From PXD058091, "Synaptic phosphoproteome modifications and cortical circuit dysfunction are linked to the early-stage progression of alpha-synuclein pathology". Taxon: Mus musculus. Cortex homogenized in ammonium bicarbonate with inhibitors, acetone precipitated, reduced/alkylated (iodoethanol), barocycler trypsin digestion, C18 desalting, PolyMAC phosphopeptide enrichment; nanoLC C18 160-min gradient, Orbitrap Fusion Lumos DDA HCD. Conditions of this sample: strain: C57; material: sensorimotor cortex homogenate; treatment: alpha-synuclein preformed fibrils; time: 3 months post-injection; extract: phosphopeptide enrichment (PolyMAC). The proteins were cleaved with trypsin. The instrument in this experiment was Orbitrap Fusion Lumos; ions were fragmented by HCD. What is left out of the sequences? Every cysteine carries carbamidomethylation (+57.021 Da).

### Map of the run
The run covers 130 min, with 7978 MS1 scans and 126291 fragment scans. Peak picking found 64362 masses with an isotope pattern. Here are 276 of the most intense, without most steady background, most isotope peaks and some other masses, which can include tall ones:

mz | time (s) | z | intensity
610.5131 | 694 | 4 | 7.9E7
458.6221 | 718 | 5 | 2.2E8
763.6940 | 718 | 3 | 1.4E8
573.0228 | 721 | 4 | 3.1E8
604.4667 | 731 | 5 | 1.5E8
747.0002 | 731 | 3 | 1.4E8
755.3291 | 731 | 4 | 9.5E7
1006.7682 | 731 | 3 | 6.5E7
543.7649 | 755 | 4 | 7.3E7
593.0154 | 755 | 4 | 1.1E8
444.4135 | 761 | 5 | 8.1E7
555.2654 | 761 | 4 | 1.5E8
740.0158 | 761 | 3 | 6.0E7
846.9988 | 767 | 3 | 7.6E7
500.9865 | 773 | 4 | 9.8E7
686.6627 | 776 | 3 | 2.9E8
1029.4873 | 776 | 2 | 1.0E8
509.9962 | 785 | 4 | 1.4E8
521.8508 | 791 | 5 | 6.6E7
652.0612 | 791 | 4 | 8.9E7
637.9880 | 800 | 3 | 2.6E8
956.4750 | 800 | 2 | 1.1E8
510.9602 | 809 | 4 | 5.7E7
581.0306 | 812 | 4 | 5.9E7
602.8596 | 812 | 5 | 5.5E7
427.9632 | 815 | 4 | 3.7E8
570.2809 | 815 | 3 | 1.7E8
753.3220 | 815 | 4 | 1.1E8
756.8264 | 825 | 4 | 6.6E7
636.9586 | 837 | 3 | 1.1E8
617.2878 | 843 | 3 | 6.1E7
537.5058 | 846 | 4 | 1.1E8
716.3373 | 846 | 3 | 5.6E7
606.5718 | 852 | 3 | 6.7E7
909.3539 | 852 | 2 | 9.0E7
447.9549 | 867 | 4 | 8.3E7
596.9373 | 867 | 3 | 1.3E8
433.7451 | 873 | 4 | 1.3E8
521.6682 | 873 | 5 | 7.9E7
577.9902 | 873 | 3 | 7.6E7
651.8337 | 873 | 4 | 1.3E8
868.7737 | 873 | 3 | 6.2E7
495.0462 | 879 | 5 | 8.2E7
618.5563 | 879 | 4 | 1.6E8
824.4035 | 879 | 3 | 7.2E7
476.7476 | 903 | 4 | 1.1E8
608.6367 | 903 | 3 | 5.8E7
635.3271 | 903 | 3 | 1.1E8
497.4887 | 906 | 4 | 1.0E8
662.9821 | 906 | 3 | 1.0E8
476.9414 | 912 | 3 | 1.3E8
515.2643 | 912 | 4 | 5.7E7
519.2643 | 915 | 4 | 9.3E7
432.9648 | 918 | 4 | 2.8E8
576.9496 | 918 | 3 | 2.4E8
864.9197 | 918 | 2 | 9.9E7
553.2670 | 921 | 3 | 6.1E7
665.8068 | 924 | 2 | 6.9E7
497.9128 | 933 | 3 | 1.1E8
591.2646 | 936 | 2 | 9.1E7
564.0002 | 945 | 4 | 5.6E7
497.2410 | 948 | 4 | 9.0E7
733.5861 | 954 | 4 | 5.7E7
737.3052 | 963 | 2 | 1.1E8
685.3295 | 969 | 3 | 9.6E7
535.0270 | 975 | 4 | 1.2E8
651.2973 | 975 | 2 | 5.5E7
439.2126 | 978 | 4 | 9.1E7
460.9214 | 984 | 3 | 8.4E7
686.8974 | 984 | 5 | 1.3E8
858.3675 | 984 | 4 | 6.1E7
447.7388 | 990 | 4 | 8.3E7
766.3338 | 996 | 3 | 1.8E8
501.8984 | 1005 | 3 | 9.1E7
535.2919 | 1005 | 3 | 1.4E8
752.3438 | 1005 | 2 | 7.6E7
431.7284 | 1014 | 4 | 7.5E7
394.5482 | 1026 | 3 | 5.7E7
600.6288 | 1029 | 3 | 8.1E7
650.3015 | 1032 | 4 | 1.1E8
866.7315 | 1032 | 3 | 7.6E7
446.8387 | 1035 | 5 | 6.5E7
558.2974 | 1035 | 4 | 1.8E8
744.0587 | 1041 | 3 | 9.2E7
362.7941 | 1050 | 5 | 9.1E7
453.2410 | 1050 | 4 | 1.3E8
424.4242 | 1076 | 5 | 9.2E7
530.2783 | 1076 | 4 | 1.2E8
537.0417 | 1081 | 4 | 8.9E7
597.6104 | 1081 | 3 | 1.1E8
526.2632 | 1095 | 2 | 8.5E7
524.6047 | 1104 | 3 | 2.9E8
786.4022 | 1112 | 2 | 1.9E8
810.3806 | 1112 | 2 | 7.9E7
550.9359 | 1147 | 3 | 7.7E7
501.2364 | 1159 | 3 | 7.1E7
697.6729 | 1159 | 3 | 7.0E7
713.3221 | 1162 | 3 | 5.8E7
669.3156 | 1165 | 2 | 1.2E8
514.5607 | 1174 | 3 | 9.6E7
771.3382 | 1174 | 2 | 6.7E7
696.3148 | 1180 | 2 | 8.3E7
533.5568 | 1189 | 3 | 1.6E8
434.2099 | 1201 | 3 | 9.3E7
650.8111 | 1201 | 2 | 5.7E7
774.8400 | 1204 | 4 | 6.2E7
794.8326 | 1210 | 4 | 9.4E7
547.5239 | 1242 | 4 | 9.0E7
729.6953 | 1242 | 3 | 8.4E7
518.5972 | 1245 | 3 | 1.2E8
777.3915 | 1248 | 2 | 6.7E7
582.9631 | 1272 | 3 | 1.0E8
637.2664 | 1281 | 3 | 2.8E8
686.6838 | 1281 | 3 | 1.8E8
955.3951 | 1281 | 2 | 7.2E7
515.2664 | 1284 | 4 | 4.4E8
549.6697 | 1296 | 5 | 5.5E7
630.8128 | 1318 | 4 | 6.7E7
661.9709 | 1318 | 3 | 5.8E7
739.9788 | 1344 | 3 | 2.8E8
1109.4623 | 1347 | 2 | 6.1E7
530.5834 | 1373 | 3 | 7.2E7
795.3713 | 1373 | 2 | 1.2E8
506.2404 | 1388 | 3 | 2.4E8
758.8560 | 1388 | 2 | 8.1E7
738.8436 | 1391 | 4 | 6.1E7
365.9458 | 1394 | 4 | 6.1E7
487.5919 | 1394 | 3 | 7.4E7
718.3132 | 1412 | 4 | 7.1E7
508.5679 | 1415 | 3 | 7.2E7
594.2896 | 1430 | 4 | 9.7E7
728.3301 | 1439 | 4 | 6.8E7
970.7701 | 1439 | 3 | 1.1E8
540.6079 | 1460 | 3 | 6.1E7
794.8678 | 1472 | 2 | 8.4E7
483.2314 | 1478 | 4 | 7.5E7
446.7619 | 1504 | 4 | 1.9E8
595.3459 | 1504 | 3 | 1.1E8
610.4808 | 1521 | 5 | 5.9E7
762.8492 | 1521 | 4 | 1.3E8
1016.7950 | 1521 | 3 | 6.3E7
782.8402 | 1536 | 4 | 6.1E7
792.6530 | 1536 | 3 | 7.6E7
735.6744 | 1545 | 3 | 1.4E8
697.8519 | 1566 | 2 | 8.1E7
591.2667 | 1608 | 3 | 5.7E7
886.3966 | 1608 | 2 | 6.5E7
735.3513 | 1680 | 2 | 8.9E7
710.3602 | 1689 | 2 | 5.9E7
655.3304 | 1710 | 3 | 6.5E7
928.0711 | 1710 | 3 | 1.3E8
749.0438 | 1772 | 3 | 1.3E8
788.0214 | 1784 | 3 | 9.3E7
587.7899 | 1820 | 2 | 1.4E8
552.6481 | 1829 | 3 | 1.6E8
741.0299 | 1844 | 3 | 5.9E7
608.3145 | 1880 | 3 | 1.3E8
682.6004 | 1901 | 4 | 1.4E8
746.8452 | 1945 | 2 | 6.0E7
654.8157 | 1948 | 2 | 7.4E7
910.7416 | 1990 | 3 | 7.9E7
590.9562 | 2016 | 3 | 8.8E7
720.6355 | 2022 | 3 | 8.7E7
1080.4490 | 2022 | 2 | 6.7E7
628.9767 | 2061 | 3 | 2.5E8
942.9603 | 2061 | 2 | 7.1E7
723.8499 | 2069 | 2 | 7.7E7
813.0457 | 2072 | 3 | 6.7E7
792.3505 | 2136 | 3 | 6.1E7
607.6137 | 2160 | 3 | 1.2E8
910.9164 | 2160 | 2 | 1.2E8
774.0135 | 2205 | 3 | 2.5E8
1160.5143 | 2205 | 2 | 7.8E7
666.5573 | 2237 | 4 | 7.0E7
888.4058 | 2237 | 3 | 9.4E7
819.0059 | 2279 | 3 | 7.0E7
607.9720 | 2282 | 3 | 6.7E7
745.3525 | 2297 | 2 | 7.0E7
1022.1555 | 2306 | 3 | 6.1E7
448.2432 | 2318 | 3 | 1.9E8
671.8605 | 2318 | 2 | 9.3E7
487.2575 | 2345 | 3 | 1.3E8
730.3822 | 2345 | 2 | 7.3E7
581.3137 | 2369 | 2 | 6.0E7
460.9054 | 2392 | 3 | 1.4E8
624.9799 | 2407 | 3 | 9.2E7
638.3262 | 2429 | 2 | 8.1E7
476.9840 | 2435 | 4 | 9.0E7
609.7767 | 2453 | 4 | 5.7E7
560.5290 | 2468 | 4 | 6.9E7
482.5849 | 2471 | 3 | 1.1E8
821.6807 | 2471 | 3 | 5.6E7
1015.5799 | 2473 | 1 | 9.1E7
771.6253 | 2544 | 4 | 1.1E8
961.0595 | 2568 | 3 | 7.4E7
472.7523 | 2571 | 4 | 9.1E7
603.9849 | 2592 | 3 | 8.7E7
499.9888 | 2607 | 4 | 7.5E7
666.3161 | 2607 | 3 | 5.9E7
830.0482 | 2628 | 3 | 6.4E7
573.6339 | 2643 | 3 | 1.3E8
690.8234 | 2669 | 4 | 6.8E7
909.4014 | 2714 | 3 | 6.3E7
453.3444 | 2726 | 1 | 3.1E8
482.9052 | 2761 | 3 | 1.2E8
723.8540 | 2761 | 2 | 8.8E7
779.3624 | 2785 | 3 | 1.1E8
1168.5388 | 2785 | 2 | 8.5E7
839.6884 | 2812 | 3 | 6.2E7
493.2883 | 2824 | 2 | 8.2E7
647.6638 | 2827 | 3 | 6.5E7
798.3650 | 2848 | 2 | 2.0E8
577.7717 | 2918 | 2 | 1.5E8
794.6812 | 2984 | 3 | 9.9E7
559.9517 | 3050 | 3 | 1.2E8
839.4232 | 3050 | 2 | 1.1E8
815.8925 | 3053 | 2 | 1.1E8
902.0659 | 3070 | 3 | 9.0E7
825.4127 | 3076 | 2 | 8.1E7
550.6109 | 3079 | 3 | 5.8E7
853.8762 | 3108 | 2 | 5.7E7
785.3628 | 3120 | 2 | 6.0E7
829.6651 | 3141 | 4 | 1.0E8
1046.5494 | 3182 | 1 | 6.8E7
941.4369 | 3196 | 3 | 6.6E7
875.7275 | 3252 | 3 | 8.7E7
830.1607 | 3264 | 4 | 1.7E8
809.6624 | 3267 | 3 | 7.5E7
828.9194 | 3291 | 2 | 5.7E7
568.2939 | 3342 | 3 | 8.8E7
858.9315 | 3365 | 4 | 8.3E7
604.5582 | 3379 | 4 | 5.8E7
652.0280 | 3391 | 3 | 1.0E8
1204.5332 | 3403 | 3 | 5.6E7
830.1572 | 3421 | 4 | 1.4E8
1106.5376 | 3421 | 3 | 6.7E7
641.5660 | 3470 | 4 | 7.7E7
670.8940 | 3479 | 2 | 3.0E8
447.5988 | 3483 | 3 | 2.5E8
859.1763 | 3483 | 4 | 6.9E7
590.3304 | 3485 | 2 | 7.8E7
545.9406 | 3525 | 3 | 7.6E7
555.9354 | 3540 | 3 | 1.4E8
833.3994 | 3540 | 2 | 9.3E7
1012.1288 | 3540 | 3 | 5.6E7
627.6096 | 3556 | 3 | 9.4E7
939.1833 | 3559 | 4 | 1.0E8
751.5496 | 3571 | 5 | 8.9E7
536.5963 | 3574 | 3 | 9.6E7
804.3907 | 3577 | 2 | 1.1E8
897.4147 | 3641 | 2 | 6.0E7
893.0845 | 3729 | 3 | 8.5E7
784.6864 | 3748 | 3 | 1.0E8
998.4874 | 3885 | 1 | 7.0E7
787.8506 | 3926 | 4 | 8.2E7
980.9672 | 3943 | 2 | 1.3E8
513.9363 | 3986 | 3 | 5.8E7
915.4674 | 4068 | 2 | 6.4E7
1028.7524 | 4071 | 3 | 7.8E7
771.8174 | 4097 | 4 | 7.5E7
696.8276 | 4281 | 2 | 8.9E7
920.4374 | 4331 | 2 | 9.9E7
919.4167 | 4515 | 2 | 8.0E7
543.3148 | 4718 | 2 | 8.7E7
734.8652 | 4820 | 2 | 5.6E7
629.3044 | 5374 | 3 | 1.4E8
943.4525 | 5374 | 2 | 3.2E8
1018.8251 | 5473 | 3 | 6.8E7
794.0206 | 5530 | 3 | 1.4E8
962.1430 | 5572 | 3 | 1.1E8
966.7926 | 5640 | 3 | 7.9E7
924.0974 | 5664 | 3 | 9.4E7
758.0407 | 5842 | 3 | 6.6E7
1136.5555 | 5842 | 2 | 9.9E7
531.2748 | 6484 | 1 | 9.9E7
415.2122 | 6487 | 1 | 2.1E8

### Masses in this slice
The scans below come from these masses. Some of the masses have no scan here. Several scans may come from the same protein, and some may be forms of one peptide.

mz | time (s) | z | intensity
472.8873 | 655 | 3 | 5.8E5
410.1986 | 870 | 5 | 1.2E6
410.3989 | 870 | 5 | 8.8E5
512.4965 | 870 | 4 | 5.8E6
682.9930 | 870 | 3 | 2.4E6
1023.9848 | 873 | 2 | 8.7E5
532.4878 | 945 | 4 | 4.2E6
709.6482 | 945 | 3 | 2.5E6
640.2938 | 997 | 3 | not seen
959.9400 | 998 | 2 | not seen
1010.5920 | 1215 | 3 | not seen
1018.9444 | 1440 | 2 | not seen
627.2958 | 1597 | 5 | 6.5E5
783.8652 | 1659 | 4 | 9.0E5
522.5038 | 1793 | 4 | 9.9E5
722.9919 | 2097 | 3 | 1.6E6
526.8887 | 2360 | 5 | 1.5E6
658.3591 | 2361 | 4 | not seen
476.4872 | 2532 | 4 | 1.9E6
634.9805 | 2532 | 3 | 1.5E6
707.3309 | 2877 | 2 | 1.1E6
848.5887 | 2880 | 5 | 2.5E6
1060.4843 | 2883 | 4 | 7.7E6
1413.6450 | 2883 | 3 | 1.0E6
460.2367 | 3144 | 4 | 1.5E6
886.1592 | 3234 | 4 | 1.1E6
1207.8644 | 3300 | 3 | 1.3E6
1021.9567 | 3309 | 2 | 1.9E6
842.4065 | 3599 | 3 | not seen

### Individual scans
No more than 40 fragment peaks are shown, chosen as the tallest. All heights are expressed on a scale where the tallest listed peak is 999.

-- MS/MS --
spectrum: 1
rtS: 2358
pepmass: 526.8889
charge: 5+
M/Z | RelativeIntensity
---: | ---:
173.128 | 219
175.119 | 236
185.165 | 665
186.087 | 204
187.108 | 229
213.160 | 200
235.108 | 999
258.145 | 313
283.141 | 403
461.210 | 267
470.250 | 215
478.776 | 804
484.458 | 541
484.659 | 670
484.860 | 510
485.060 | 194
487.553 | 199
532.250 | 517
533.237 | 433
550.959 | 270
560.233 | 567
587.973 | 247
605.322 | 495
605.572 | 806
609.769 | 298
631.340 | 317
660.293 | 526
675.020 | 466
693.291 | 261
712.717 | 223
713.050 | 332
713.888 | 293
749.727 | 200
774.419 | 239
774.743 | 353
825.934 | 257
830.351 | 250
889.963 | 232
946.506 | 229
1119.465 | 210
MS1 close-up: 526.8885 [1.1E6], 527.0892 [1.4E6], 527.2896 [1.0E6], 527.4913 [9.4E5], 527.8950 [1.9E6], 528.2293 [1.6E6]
Match: VLPGQIMLQSHASQRPSKPEVAEK
Chance of being right: 0.90
Also possible: none found
Assigned peaks: 484.659 y22^5 isotope | 185.165 a2+ | 484.458 y22^5 | 484.860 y22^5 2nd isotope | 675.020 y18+++ | 283.141 internal-PGQ | 713.050 y19+++ isotope | 631.340 y17+++ | 258.145 y2-H2O+ | 713.888 y13++ | 550.959 y15+++ | 825.934 y15++ | 889.963 y16++ | 946.506 y17++ | 712.717 y19+++ | 213.160 b2+ | 485.060 y22^5 3rd isotope

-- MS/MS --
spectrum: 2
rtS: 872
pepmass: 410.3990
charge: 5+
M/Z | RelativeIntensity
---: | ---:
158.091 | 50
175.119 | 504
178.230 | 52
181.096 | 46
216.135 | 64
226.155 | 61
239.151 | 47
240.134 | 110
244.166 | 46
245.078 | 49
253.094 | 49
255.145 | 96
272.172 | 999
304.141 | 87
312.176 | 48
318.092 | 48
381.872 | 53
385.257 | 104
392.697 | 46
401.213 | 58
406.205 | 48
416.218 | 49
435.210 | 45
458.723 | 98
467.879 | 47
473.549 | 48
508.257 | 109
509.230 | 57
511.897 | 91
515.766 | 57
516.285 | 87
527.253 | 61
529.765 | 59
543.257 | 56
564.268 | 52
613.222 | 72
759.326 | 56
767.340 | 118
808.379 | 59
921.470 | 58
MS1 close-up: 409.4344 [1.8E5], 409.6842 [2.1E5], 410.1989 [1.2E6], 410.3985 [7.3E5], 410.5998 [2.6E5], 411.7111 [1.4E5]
Match: KQGGGDHQIHSASDDEIPR at M+1
Chance of being right: 0.99
Also possible: none found
Assigned peaks: 272.172 y2+ | 175.119 y1+ | 767.340 b15++ | 240.134 b2-NH3+ | 385.257 y3+ | 255.145 y2-NH3+ | 511.897 b15+++ | 529.765 b10++ | 808.379 b8+ | 921.470 b9+ | 543.257 b6+ | 564.268 b11-H2O++ | 158.091 y1-NH3+ | 253.094 internal-DH | 245.078 internal-DE | 318.092 internal-SDD | 406.205 b12+++ | 473.549 b14+++ | 239.151 b2-H2O+ | 435.210 b13+++

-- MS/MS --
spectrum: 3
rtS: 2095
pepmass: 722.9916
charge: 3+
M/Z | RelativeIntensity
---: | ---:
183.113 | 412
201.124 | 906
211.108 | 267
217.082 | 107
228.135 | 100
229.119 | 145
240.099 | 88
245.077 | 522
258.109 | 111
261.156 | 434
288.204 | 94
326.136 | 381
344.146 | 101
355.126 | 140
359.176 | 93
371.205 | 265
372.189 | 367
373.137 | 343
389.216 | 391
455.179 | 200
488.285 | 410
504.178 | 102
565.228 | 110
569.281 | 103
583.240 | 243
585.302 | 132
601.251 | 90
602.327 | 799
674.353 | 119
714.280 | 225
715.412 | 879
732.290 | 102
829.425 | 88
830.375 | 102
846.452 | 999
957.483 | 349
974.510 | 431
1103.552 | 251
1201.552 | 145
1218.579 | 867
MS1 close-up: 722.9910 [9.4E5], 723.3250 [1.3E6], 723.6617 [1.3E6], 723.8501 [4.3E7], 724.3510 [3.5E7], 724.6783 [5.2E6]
Match: S[Phospho]SSDTSTPEELKVHEGDLR
Chance of being right: 0.25
Also possible: SSSDTST[Phospho]PEELKVHEGDLR, 0.15; SSSDTS[Phospho]TPEELKVHEGDLR, 0.10
The site of the modification is ambiguous.
Assigned peaks (top candidate): 288.204 y2+
Likely co-fragmented peptide: EVDEQMLNVQNK, charge 2, m/z 723.85; its peaks: 229.119 b2+ | 261.156 y2+ | 344.146 b3+ | 389.216 y3+ | 488.285 y4+ | 602.327 y5+ | 715.412 y6+ | 732.290 b6+ | 846.452 y7+ | 974.510 y8+ | 1103.552 y9+ | 1218.579 y10+

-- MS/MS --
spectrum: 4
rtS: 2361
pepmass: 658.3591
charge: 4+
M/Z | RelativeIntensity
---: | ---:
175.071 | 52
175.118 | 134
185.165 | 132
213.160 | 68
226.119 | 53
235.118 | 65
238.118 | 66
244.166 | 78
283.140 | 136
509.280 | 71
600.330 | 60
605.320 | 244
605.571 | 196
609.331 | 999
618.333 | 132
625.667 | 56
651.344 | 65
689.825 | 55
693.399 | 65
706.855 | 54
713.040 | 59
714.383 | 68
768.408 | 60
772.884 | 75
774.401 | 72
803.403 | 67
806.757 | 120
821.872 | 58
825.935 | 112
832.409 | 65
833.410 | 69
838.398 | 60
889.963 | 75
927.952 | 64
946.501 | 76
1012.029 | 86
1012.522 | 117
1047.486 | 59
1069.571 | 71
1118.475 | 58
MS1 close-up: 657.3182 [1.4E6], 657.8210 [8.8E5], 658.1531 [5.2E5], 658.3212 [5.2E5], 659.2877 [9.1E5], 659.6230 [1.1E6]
The same neutral mass as scan 1, in a different charge state and at about the same time. The peaks in common include scan 1's b2+, y15++, y16++ and y17++.
Match: VLPGQIMLQSHASQRPSKPEVAEK
Chance of being right: 0.90
Also possible: none found
Assigned peaks: 605.320 y22++++ | 605.571 y22++++ isotope | 185.165 a2+ | 806.757 y22+++ | 1012.522 y18++ isotope | 825.935 y15++ | 1012.029 y18++ | 946.501 y17++ | 889.963 y16++ | 774.401 y21+++ | 213.160 b2+

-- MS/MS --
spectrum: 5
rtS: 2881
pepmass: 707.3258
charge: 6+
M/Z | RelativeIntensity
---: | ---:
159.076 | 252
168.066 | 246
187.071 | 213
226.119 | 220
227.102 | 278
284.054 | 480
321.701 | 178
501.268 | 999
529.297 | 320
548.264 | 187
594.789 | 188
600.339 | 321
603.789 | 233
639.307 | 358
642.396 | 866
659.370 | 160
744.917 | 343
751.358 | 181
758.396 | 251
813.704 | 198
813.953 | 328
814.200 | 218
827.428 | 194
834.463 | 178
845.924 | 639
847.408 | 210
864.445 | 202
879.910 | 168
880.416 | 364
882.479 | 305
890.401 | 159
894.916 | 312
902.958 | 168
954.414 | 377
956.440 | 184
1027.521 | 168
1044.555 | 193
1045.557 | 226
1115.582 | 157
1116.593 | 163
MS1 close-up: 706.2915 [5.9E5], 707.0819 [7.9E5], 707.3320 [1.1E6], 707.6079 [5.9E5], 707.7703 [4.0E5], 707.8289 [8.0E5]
Match: QRPHESPCTLACDTSGPEVSQIPCRPQPQS[Phospho]PLGSQEK
Chance of being right: 0.60
Also possible: none found
Assigned peaks: 501.268 b4-H2O+ | 845.924 y15-H3PO4++ | 639.307 b11++ | 894.916 y15++ | 758.396 y7+ | 603.789 b10++ | 827.428 y8-H3PO4+ | 594.789 b10-H2O++ | 548.264 y5+

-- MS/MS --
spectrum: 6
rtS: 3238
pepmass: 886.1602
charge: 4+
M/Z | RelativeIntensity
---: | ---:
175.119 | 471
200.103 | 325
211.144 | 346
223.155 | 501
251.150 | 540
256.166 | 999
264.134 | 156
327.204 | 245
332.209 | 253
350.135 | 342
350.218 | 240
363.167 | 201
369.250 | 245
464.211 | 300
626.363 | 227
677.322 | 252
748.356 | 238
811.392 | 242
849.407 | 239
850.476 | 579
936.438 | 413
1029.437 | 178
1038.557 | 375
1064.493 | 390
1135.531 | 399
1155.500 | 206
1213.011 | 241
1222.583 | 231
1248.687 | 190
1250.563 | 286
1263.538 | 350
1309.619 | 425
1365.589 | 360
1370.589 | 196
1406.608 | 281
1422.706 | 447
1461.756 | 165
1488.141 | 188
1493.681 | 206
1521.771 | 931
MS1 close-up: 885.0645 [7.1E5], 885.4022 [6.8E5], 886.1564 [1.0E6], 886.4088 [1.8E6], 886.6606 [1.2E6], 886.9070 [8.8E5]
Match: AALLAQYADVTDEEDEADKKDDAGASTANVSSDR
Chance of being right: 0.99
Also possible: none found
Assigned peaks: 256.166 b3+ | 175.119 y1+ | 936.438 y9+ | 1135.531 y12+ | 1064.493 y11+ | 1365.589 y14+ | 1263.538 y24++ | 350.135 internal-YAD | 200.103 internal-AQ | 464.211 y4+ | 1250.563 y13+ | 677.322 y6+ | 369.250 b4+ | 811.392 y16++ | 1213.011 y23++ | 849.407 y8+ | 748.356 y7+ | 1493.681 y15+ | 1155.500 y22++ | 363.167 internal-AQY | 1370.589 y26++

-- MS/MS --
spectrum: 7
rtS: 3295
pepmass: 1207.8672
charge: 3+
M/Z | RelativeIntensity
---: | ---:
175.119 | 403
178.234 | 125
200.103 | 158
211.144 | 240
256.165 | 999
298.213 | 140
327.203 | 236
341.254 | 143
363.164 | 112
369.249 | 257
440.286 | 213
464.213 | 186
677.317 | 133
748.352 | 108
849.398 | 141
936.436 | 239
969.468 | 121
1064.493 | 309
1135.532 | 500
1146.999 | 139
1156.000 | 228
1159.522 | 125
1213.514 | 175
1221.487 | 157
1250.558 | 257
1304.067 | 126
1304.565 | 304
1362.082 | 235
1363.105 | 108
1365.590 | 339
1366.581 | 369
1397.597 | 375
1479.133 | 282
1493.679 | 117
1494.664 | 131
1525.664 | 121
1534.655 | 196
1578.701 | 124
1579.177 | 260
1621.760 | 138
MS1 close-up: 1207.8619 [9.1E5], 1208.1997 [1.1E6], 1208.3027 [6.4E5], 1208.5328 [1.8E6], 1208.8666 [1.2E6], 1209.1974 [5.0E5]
Against scan 6, the neutral mass is about 79.97 Da heavier. Shared peaks include scan 6's y7+, y8+, y9+, y11+, y12+, y13+, y14+ and y15+.
Match: AALLAQYADVT[Phospho]DEEDEADKKDDAGASTANVSSDR
Chance of being right: 0.80
Also possible: AALLAQY[Phospho]ADVTDEEDEADKKDDAGASTANVSSDR, 0.05
The site of the modification is ambiguous.
Assigned peaks (top candidate): 256.165 b3+ | 1135.532 y12+ | 175.119 y1+ | 1365.590 y14+ | 1064.493 y11+ | 1304.565 y25-H3PO4++ isotope | 1250.558 y13+ | 369.249 b4+ | 936.436 y9+ | 440.286 b5+ | 464.213 y4+ | 200.103 internal-AQ | 341.254 a4+ | 849.398 y8+ | 298.213 internal-ALL | 1621.760 y16+ | 677.317 y6+ | 1304.067 y25-H3PO4++ | 1493.679 y15+ | 363.164 internal-AQY | 748.352 y7+

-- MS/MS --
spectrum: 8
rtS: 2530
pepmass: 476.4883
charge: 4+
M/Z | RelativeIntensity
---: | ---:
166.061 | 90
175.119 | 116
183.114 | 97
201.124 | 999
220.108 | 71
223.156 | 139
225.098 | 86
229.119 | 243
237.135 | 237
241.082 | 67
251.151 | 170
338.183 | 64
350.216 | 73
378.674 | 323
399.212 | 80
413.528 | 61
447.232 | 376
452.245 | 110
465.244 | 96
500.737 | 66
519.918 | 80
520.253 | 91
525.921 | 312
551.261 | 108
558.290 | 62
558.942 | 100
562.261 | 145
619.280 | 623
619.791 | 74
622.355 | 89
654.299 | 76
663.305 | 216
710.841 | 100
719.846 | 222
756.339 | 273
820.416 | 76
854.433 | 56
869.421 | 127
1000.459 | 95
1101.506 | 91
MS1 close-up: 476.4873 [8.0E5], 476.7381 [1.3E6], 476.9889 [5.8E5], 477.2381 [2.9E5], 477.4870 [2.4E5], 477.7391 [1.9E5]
Match: DLVHLSHTMLHGDGTNR
Chance of being right: 0.99
Also possible: none found
Assigned peaks: 201.124 a2+ | 619.280 y6+ | 447.232 y4+ | 378.674 y7++ | 525.921 y14+++ | 756.339 y7+ | 229.119 b2+ | 237.135 internal-VH | 719.846 y13++ | 663.305 y12++ | 251.151 internal-HL | 562.261 y5+ | 223.156 internal-HL-CO | 869.421 y8+ | 175.119 y1+ | 551.261 y10++ | 558.942 y15+++ | 710.841 y13-H2O++ | 465.244 b4+ | 1000.459 y9+ | 1101.506 y10+ | 225.098 internal-SH | 654.299 y12-H2O++ | 619.791 y11++ | 350.216 internal-LVH | 500.737 y9++ | 338.183 internal-HLS | 413.528 y11+++

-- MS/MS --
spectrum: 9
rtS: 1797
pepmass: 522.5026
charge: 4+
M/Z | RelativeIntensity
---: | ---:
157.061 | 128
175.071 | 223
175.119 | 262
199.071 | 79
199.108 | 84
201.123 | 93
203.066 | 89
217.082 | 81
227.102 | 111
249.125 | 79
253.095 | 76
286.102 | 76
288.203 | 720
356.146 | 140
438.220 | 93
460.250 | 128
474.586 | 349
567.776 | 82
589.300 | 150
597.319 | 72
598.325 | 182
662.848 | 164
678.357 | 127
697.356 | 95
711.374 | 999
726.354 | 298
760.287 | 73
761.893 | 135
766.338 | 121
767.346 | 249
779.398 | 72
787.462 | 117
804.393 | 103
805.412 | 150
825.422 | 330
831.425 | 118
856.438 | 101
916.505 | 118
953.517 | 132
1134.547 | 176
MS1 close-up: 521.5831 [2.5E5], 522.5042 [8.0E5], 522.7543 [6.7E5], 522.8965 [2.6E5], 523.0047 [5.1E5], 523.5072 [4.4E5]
Match: SSSDTSTPEELKVHEGDLR
Chance of being right: 0.99
Also possible: none found
Assigned peaks: 711.374 y12++ | 288.203 y2+ | 474.586 y12+++ | 825.422 y7+ | 726.354 y6+ | 175.119 y1+ | 175.071 b2+ | 598.325 y10++ | 662.848 y11++ | 805.412 y14++ | 589.300 y5+ | 356.146 internal-PEE | 761.893 y13++ | 953.517 y8+ | 157.061 b2-H2O+ | 460.250 y4+ | 227.102 internal-PE | 203.066 internal-SD | 199.108 internal-TP | 217.082 internal-DT | 199.071 internal-DT-H2O

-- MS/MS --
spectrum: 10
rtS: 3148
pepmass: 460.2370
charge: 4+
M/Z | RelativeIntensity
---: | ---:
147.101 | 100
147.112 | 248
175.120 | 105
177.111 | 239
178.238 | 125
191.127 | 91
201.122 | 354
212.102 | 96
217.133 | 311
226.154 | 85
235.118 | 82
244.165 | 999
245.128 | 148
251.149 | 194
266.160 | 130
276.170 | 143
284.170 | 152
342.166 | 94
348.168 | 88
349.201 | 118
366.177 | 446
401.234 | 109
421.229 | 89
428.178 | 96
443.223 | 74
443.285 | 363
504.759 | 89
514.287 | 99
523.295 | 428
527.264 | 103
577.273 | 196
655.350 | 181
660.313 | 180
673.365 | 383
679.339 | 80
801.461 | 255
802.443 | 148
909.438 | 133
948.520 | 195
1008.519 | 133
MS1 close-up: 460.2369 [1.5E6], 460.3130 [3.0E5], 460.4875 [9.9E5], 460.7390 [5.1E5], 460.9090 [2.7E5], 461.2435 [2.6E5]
Match: DLHPNTDPFKFEIHK
Chance of being right: 0.99
Also possible: none found
Assigned peaks: 366.177 b3+ | 523.295 y8++ | 673.365 y5+ | 201.122 a2+ | 217.133 internal-PF-CO | 801.461 y6+ | 147.112 y1+ | 577.273 b5+ | 948.520 y7+ | 251.149 internal-LH | 655.350 y5-H2O+ | 660.313 b6-H2O+ | 284.170 y2+ | 245.128 internal-PF | 276.170 internal-FK | 266.160 y2-H2O+ | 349.201 y8+++ | 401.234 y6++ | 527.264 internal-FEIH | 514.287 y8-H2O++ | 212.102 internal-PN | 428.178 internal-PNTD | 348.168 b3-H2O+ | 235.118 internal-HP | 679.339 y11-H2O++

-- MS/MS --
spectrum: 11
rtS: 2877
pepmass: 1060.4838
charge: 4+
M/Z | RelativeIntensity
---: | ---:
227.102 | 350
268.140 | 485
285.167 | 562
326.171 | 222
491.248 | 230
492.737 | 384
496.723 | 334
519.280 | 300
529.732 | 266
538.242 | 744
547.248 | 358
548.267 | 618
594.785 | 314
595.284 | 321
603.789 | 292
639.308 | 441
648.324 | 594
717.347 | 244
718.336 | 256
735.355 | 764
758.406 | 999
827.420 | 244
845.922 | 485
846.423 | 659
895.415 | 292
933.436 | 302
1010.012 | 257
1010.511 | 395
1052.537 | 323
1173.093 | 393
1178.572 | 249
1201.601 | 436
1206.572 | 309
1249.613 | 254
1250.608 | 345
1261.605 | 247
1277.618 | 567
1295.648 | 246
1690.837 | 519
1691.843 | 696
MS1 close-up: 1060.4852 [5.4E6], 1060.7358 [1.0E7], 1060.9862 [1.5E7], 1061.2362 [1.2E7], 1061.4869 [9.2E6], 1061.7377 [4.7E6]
Match: QRPHESPCTLACDTSGPEVSQIPCRPQPQS[Phospho]PLGSQEK
Chance of being right: 0.90
Also possible: none found
Assigned peaks: 758.406 y7+ | 735.355 b6+ | 538.242 b9-H2O++ | 1691.843 y15-H3PO4+ isotope | 846.423 y15-H3PO4++ isotope | 548.267 y5+ | 648.324 b5+ | 1277.618 b11+ | 285.167 b2+ | 1690.837 y15-H3PO4+ | 845.922 y15-H3PO4++ | 268.140 b2-NH3+ | 639.308 b11++ | 1010.511 y18-H3PO4++ isotope | 547.248 b9++ | 227.102 internal-PE | 1250.608 a11+ isotope | 496.723 b8++ | 1052.537 y10-H3PO4+ | 595.284 b10-H2O++ isotope | 594.785 b10-H2O++ | 1206.572 b10+ | 519.280 b4+ | 603.789 b10++ | 1010.012 y18-H3PO4++ | 718.336 b6-NH3+ | 1249.613 a11+ | 1178.572 a10+ | 827.420 y8-H3PO4+ | 717.347 b6-H2O+ | 491.248 y4+ | 326.171 internal-PEV

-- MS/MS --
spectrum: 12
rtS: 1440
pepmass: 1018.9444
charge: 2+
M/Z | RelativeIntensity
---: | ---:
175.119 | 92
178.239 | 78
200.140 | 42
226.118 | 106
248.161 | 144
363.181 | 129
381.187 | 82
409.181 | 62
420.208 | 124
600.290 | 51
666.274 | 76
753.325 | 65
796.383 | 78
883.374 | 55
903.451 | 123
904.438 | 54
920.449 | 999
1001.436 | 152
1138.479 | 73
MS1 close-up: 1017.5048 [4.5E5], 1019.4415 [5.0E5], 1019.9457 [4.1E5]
Match: EAAHSFQQHSTFMDGDTK
Chance of being right: 0.90
Also possible: none found
Assigned peaks: 1001.436 y9+ | 248.161 y2+ | 363.181 y3+ | 420.208 y4+ | 381.187 a4+ | 666.274 y6+ | 1138.479 y10+ | 753.325 b7-H2O+ | 409.181 b4+ | 883.374 y15++

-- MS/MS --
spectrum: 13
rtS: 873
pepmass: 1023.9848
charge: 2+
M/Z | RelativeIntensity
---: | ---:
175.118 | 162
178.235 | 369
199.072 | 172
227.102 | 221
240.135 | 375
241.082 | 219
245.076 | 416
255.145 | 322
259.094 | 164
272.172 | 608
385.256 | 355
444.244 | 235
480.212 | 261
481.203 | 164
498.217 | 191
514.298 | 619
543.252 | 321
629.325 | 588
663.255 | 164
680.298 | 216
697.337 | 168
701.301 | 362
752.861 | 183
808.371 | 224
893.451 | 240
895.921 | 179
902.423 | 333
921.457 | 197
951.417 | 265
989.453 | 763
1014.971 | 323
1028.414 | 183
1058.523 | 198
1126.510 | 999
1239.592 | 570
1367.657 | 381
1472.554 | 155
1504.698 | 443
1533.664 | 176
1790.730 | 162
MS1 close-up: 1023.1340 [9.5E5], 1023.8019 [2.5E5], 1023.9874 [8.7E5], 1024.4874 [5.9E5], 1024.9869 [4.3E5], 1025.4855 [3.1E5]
Match: KQGGGDHQIHSASDDEIPR
Chance of being right: 0.99
Also possible: none found
Assigned peaks: 1126.510 y10+ | 989.453 y9+ | 514.298 y4+ | 272.172 y2+ | 629.325 y5+ | 1239.592 y11+ | 1504.698 y13+ | 245.076 internal-DE | 1367.657 y12+ | 240.135 b2-NH3+ | 385.256 y3+ | 902.423 y8+ | 1014.971 parent-H2O++ | 255.145 y2-NH3+ | 543.252 b6+ | 951.417 y18-NH3++ | 808.371 b8+ | 1058.523 b10+ | 921.457 b9+ | 752.861 y13++ | 1533.664 b15+ | 175.118 y1+

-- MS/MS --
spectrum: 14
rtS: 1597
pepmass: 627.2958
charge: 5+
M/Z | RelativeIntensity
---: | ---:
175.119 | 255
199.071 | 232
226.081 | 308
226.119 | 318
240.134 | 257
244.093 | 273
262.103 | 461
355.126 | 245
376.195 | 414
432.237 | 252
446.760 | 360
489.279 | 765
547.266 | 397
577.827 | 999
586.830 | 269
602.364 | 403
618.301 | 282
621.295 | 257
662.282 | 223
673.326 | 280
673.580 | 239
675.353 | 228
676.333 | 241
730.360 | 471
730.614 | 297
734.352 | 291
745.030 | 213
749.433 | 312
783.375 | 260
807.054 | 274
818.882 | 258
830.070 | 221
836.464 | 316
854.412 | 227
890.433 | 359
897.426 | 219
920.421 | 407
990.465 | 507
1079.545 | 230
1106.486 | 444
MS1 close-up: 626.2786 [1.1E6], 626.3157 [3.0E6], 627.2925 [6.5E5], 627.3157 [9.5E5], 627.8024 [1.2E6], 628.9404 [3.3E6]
Match: ENEATTAEHNHNKGN[Deamidated]GGYKNESFLLNSR
Chance of being right: 0.35
Also possible: ENEATTAEHNHNKGNGGYKNESFLLNSR at M+1, 0.20; ENEATTAEHN[Deamidated]HNKGNGGYKNESFLLNSR, 0.10; ENEATTAEHNHN[Deamidated]KGNGGYKNESFLLNSR, 0.10
Assigned peaks (top candidate): 489.279 y4+ | 376.195 y3+ | 602.364 y5+ | 836.464 y7+ | 749.433 y6+ | 226.081 b2-H2O+ | 244.093 b2+ | 175.119 y1+ | 355.126 b3-H2O+ | 1079.545 y9+

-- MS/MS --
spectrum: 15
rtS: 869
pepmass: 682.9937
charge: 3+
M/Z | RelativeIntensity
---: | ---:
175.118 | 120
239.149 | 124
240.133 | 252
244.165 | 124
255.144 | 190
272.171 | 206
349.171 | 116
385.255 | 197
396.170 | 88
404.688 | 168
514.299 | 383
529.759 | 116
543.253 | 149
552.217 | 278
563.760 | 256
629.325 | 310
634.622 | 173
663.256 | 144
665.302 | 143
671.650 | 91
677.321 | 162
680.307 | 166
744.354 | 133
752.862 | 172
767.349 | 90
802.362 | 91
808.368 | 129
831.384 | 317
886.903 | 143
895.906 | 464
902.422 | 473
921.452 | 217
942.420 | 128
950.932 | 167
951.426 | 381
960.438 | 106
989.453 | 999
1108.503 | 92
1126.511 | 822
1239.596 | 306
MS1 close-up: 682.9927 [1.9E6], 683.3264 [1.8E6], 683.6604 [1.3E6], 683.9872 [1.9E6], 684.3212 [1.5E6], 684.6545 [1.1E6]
The same neutral mass as scan 13, in a different charge state and at about the same time. Recurring here: that scan's y3+, y4+, y5+, y8+, y9+, y10+, y11+ and y13++.
Match: KQGGGDHQIHSASDDEIPR
Chance of being right: 0.99
Also possible: none found
Assigned peaks: 989.453 y9+ | 1126.511 y10+ | 902.422 y8+ | 895.906 y17++ | 514.299 y4+ | 951.426 y18-NH3++ | 831.384 y7+ | 629.325 y5+ | 1239.596 y11+ | 563.760 y10++ | 240.133 b2-NH3+ | 921.452 b9+ | 272.171 y2+ | 385.255 y3+ | 255.144 y2-NH3+ | 752.862 y13++ | 404.688 b8++ | 950.932 y18-H2O++ | 680.307 b7+ | 677.321 parent-NH3+++ | 543.253 b6+ | 886.903 y17-H2O++ | 744.354 y6+ | 808.368 b8+ | 239.149 b2-H2O+ | 175.118 y1+ | 529.759 b10++ | 1108.503 y10-H2O+ | 396.170 b8-NH3++

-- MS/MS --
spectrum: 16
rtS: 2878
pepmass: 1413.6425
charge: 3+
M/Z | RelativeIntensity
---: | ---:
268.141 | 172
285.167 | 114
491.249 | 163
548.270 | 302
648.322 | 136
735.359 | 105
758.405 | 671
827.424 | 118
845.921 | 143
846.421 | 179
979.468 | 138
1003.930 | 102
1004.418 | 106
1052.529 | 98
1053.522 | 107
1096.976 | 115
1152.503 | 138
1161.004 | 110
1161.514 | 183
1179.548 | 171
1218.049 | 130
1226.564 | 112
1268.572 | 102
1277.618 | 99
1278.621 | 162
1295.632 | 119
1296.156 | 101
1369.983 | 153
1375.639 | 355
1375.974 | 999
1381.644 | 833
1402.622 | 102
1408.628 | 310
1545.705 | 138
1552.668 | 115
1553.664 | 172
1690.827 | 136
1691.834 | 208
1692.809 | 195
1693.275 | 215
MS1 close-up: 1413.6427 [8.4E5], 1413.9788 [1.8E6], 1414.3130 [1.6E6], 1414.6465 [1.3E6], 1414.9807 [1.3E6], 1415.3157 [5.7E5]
Same neutral mass as scan 11, in a different charge state and at about the same time. Shared peaks include scan 11's b2+, b5+, b6+, b11+, y4+, y5+ and y7+.
Match: QRPHESPCTLACDTSGPEVSQIPCRPQPQS[Phospho]PLGSQEK
Chance of being right: 0.90
Also possible: none found
Assigned peaks: 758.405 y7+ | 1375.639 y12+ | 548.270 y5+ | 1691.834 y15-H3PO4+ isotope | 1161.514 b21-NH3++ isotope | 846.421 y15-H3PO4++ isotope | 268.141 b2-NH3+ | 1553.664 b13+ isotope | 491.249 y4+ | 845.921 y15-H3PO4++ | 648.322 b5+ | 1690.827 y15-H3PO4+ | 827.424 y8-H3PO4+ | 1096.976 b20-NH3++ | 1552.668 b13+ | 285.167 b2+ | 1161.004 b21-NH3++ | 735.359 b6+ | 1003.930 b18-NH3++ | 1277.618 b11+ | 1052.529 y10-H3PO4+

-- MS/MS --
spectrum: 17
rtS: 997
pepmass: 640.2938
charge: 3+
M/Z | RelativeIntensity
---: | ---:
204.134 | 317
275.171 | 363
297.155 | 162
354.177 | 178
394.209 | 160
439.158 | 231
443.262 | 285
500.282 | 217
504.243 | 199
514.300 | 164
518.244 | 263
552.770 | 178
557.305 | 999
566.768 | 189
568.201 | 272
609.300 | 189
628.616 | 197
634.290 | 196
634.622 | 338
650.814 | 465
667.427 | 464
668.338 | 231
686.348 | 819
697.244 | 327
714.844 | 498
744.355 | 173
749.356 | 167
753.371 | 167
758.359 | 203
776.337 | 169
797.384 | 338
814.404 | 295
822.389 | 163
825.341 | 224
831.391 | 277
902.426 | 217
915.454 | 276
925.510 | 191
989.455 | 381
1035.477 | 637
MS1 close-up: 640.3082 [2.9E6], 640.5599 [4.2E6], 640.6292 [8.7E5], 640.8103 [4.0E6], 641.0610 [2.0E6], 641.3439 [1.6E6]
Compared with scan 13, the neutral mass is about 128.10 Da lighter. Recurring here: that scan's y4+, y8+ and y9+.
Match: QGGGDHQIHSASDDEIPR
Chance of being right: 0.90
Also possible: none found
Assigned peaks: 989.455 y9+ | 634.622 parent-NH3+++ | 831.391 y7+ | 902.426 y8+ | 634.290 parent-H2O+++ | 744.355 y6+ | 776.337 b8-NH3+ | 514.300 y4+

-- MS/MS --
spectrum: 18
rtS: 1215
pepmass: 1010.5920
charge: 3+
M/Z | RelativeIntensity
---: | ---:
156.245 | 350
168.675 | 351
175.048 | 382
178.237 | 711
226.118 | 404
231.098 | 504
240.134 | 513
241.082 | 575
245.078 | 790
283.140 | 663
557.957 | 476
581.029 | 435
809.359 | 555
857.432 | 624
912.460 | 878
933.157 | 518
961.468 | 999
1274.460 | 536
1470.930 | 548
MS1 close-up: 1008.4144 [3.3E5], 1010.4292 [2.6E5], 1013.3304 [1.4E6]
Match: none found

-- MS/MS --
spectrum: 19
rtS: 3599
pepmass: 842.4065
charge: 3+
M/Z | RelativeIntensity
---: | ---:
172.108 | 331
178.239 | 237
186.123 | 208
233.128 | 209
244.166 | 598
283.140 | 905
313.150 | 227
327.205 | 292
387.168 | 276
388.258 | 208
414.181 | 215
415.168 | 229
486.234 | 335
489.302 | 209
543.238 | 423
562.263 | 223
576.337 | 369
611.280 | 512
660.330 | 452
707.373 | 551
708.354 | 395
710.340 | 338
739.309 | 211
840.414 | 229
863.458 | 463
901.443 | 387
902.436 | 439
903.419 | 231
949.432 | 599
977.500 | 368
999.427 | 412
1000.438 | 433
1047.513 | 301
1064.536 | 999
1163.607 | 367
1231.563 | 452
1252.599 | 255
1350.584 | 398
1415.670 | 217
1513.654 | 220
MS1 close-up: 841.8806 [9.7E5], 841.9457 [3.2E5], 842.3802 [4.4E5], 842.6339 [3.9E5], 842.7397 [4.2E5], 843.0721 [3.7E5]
Match: DGKPYVSDSPGQMVSNGVMSTAAVK
Chance of being right: 0.90
Also possible: none found
Assigned peaks: 1064.536 y11+ | 283.140 b3-H2O+ | 949.432 b9+ | 707.373 y7+ | 863.458 y9+ | 1231.563 b12+ | 660.330 b6+ | 543.238 b11-H2O++ | 576.337 y6+ | 977.500 y10+ | 1163.607 y12+ | 1047.513 y11-NH3+ | 414.181 internal-PGQM | 489.302 y5+ | 186.123 internal-GK | 388.258 y4+

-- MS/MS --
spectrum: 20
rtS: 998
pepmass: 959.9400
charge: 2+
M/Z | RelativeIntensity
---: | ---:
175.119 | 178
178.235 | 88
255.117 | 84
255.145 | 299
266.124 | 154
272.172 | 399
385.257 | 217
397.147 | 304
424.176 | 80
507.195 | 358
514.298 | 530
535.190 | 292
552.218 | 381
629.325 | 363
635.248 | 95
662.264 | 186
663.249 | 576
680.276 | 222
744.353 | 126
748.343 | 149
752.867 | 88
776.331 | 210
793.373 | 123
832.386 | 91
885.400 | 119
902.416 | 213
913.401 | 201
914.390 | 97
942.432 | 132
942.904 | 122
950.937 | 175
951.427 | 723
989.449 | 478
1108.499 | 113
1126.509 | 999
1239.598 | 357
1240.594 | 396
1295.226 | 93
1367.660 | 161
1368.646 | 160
Same neutral mass as scan 17, at another charge and at about the same time. Recurring here: that scan's y4+, y6+, y8+ and y9+.
Match: QGGGDHQIHSASDDEIPR
Chance of being right: 0.99
Also possible: none found
Assigned peaks: 1126.509 y10+ | 951.427 parent-NH3++ | 663.249 b7-NH3+ | 514.298 y4+ | 989.449 y9+ | 272.172 y2+ | 1240.594 y11+ isotope | 552.218 b6+ | 629.325 y5+ | 1239.598 y11+ | 397.147 b5-H2O+ | 255.145 y2-NH3+ | 535.190 b6-NH3+ | 680.276 b7+ | 385.257 y3+ | 902.416 y8+ | 776.331 b8-NH3+ | 913.401 b9-NH3+ | 662.264 b7-H2O+ | 175.119 y1+ | 950.937 parent-H2O++ | 1367.660 y12+ | 266.124 internal-HQ | 744.353 y6+ | 885.400 y8-NH3+ | 1108.499 y10-H2O+ | 752.867 y13++

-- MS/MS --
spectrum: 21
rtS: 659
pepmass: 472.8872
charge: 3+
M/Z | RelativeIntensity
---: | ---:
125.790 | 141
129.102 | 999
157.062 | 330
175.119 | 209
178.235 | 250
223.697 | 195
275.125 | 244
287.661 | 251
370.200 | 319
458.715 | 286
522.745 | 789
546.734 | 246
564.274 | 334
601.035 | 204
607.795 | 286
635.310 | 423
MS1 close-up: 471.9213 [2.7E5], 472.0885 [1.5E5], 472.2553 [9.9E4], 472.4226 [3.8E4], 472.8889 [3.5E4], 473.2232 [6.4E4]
Match: SDGLGASGHASSTNR
Chance of being right: 0.90
Also possible: none found
Assigned peaks: 522.745 y11++ | 635.310 y6+ | 564.274 y5+ | 458.715 y9++ | 607.795 y13++ | 175.119 y1+

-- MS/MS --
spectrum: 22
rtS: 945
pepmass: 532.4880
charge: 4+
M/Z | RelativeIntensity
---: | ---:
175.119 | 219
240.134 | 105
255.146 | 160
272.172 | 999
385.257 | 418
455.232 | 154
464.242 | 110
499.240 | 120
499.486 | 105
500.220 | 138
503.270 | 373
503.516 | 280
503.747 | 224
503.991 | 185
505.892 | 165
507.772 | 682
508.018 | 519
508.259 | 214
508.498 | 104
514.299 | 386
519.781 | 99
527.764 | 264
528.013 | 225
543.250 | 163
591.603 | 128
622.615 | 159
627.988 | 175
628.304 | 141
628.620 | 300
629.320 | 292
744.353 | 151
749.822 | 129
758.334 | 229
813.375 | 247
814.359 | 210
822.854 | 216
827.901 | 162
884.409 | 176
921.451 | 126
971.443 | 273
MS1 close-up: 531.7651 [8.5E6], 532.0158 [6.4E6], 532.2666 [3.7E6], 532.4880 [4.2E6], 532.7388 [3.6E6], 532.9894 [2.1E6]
Against scan 15, the neutral mass is about 79.96 Da heavier. The peaks in common include that scan's b6+, b9+, y1+, y2+, y3+, y4+, y5+ and y6+.
Match: KQGGGDHQIHSAS[Phospho]DDEIPR
Chance of being right: 0.90
Also possible: KQGGGDHQIHS[Phospho]ASDDEIPR, 0.05
The site of the modification is ambiguous.
Assigned peaks (top candidate): 272.172 y2+ | 385.257 y3+ | 514.299 y4+ | 629.320 y5+ | 971.443 y9-H3PO4+ | 813.375 y7-H3PO4+ | 758.334 b15-H3PO4++ | 175.119 y1+ | 822.854 b16-H3PO4++ | 884.409 y8-H3PO4+ | 543.250 b6+ | 255.146 y2-NH3+ | 744.353 y6+ | 921.451 b9+ | 240.134 b2-NH3+

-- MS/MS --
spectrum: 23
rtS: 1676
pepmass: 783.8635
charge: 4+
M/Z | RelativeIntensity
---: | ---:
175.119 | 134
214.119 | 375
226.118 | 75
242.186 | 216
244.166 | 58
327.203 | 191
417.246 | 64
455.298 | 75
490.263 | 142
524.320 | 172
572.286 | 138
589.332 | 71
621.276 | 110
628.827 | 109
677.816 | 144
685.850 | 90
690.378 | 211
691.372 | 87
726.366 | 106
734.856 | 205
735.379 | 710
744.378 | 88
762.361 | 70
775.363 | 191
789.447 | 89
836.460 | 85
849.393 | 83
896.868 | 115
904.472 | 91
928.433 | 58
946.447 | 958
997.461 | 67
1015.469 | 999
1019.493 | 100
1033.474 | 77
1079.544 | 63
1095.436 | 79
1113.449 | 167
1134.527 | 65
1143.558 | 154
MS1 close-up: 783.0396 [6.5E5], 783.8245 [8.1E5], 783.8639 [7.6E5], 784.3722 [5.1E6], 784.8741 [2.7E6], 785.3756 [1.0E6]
Match: EN[Deamidated]EATTAEHNHNKGNGGYKNESFLLNSR
Chance of being right: 0.25
Also possible: ENEATTAEHNHNKGN[Deamidated]GGYKNESFLLNSR, 0.20; ENEATTAEHN[Deamidated]HNKGNGGYKNESFLLNSR, 0.05; ENEATTAEHNHN[Deamidated]KGNGGYKNESFLLNSR, 0.05
Assigned peaks (top candidate): 1143.558 y20++ | 175.119 y1+ | 685.850 y11++ | 836.460 y7+ | 1079.544 y9+

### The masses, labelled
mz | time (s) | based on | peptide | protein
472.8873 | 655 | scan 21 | SDGLGASGHASSTNR | Btbd8
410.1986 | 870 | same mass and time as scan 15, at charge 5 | KQGGGDHQIHSASDDEIPR | Btbd8
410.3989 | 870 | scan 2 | KQGGGDHQIHSASDDEIPR at M+1 | Btbd8
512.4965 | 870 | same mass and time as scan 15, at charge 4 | KQGGGDHQIHSASDDEIPR | Btbd8
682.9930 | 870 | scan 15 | KQGGGDHQIHSASDDEIPR | Btbd8
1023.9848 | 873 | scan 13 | KQGGGDHQIHSASDDEIPR | Btbd8
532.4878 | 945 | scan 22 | KQGGGDHQIHSAS[Phospho]DDEIPR (site uncertain) | Btbd8
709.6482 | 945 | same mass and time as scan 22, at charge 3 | KQGGGDHQIHSAS[Phospho]DDEIPR (site uncertain) | Btbd8
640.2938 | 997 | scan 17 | QGGGDHQIHSASDDEIPR | Btbd8
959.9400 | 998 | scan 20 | QGGGDHQIHSASDDEIPR | Btbd8
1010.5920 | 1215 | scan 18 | unlabelled | -
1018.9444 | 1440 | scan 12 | EAAHSFQQHSTFMDGDTK | Btbd8
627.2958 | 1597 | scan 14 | ENEATTAEHNHNKGN[Deamidated]GGYKNESFLLNSR (only a guess) | Btbd8, if the peptide is right
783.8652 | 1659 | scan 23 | EN[Deamidated]EATTAEHNHNKGNGGYKNESFLLNSR (only a guess) | Btbd8, if the peptide is right
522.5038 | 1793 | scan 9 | SSSDTSTPEELKVHEGDLR | Btbd8
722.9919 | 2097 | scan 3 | S[Phospho]SSDTSTPEELKVHEGDLR (only a guess) | Btbd8, if the peptide is right
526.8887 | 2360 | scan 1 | VLPGQIMLQSHASQRPSKPEVAEK | Btbd8
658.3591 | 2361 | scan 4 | VLPGQIMLQSHASQRPSKPEVAEK | Btbd8
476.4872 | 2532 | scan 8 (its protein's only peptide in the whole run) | DLVHLSHTMLHGDGTNR | Cpt2 (rests on one peptide)
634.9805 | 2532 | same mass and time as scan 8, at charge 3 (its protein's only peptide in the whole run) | DLVHLSHTMLHGDGTNR | Cpt2 (rests on one peptide)
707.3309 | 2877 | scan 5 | QRPHESPCTLACDTSGPEVSQIPCRPQPQS[Phospho]PLGSQEK (uncertain) | Btbd8, if the peptide is right
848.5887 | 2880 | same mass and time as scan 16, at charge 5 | QRPHESPCTLACDTSGPEVSQIPCRPQPQS[Phospho]PLGSQEK | Btbd8
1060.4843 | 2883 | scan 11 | QRPHESPCTLACDTSGPEVSQIPCRPQPQS[Phospho]PLGSQEK | Btbd8
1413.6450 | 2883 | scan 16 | QRPHESPCTLACDTSGPEVSQIPCRPQPQS[Phospho]PLGSQEK | Btbd8
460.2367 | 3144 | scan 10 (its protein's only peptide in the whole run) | DLHPNTDPFKFEIHK | Cdh13 (rests on one peptide)
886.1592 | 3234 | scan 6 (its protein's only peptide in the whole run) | AALLAQYADVTDEEDEADKKDDAGASTANVSSDR | Ccdc43 (rests on one peptide)
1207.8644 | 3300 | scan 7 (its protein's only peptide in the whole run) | AALLAQYADVT[Phospho]DEEDEADKKDDAGASTANVSSDR (site uncertain) | Ccdc43 (rests on one peptide)
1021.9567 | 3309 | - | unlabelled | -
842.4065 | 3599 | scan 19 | DGKPYVSDSPGQMVSNGVMSTAAVK | Btbd8

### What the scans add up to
- Scans 1, 2, 4, 9, 11, 12, 13, 15, 16, 17, 19, 20, 21 and 22: 8 peptides of BTB/POZ domain-containing protein 8 (Btbd8, D3YUB6). These scans cover residues 580-594, 748-772, 925-948, 964-1000, 1260-1278, 1285-1303 and 1519-1536 of its 1751 residues. Scans 3, 5, 14 and 23 may belong here too.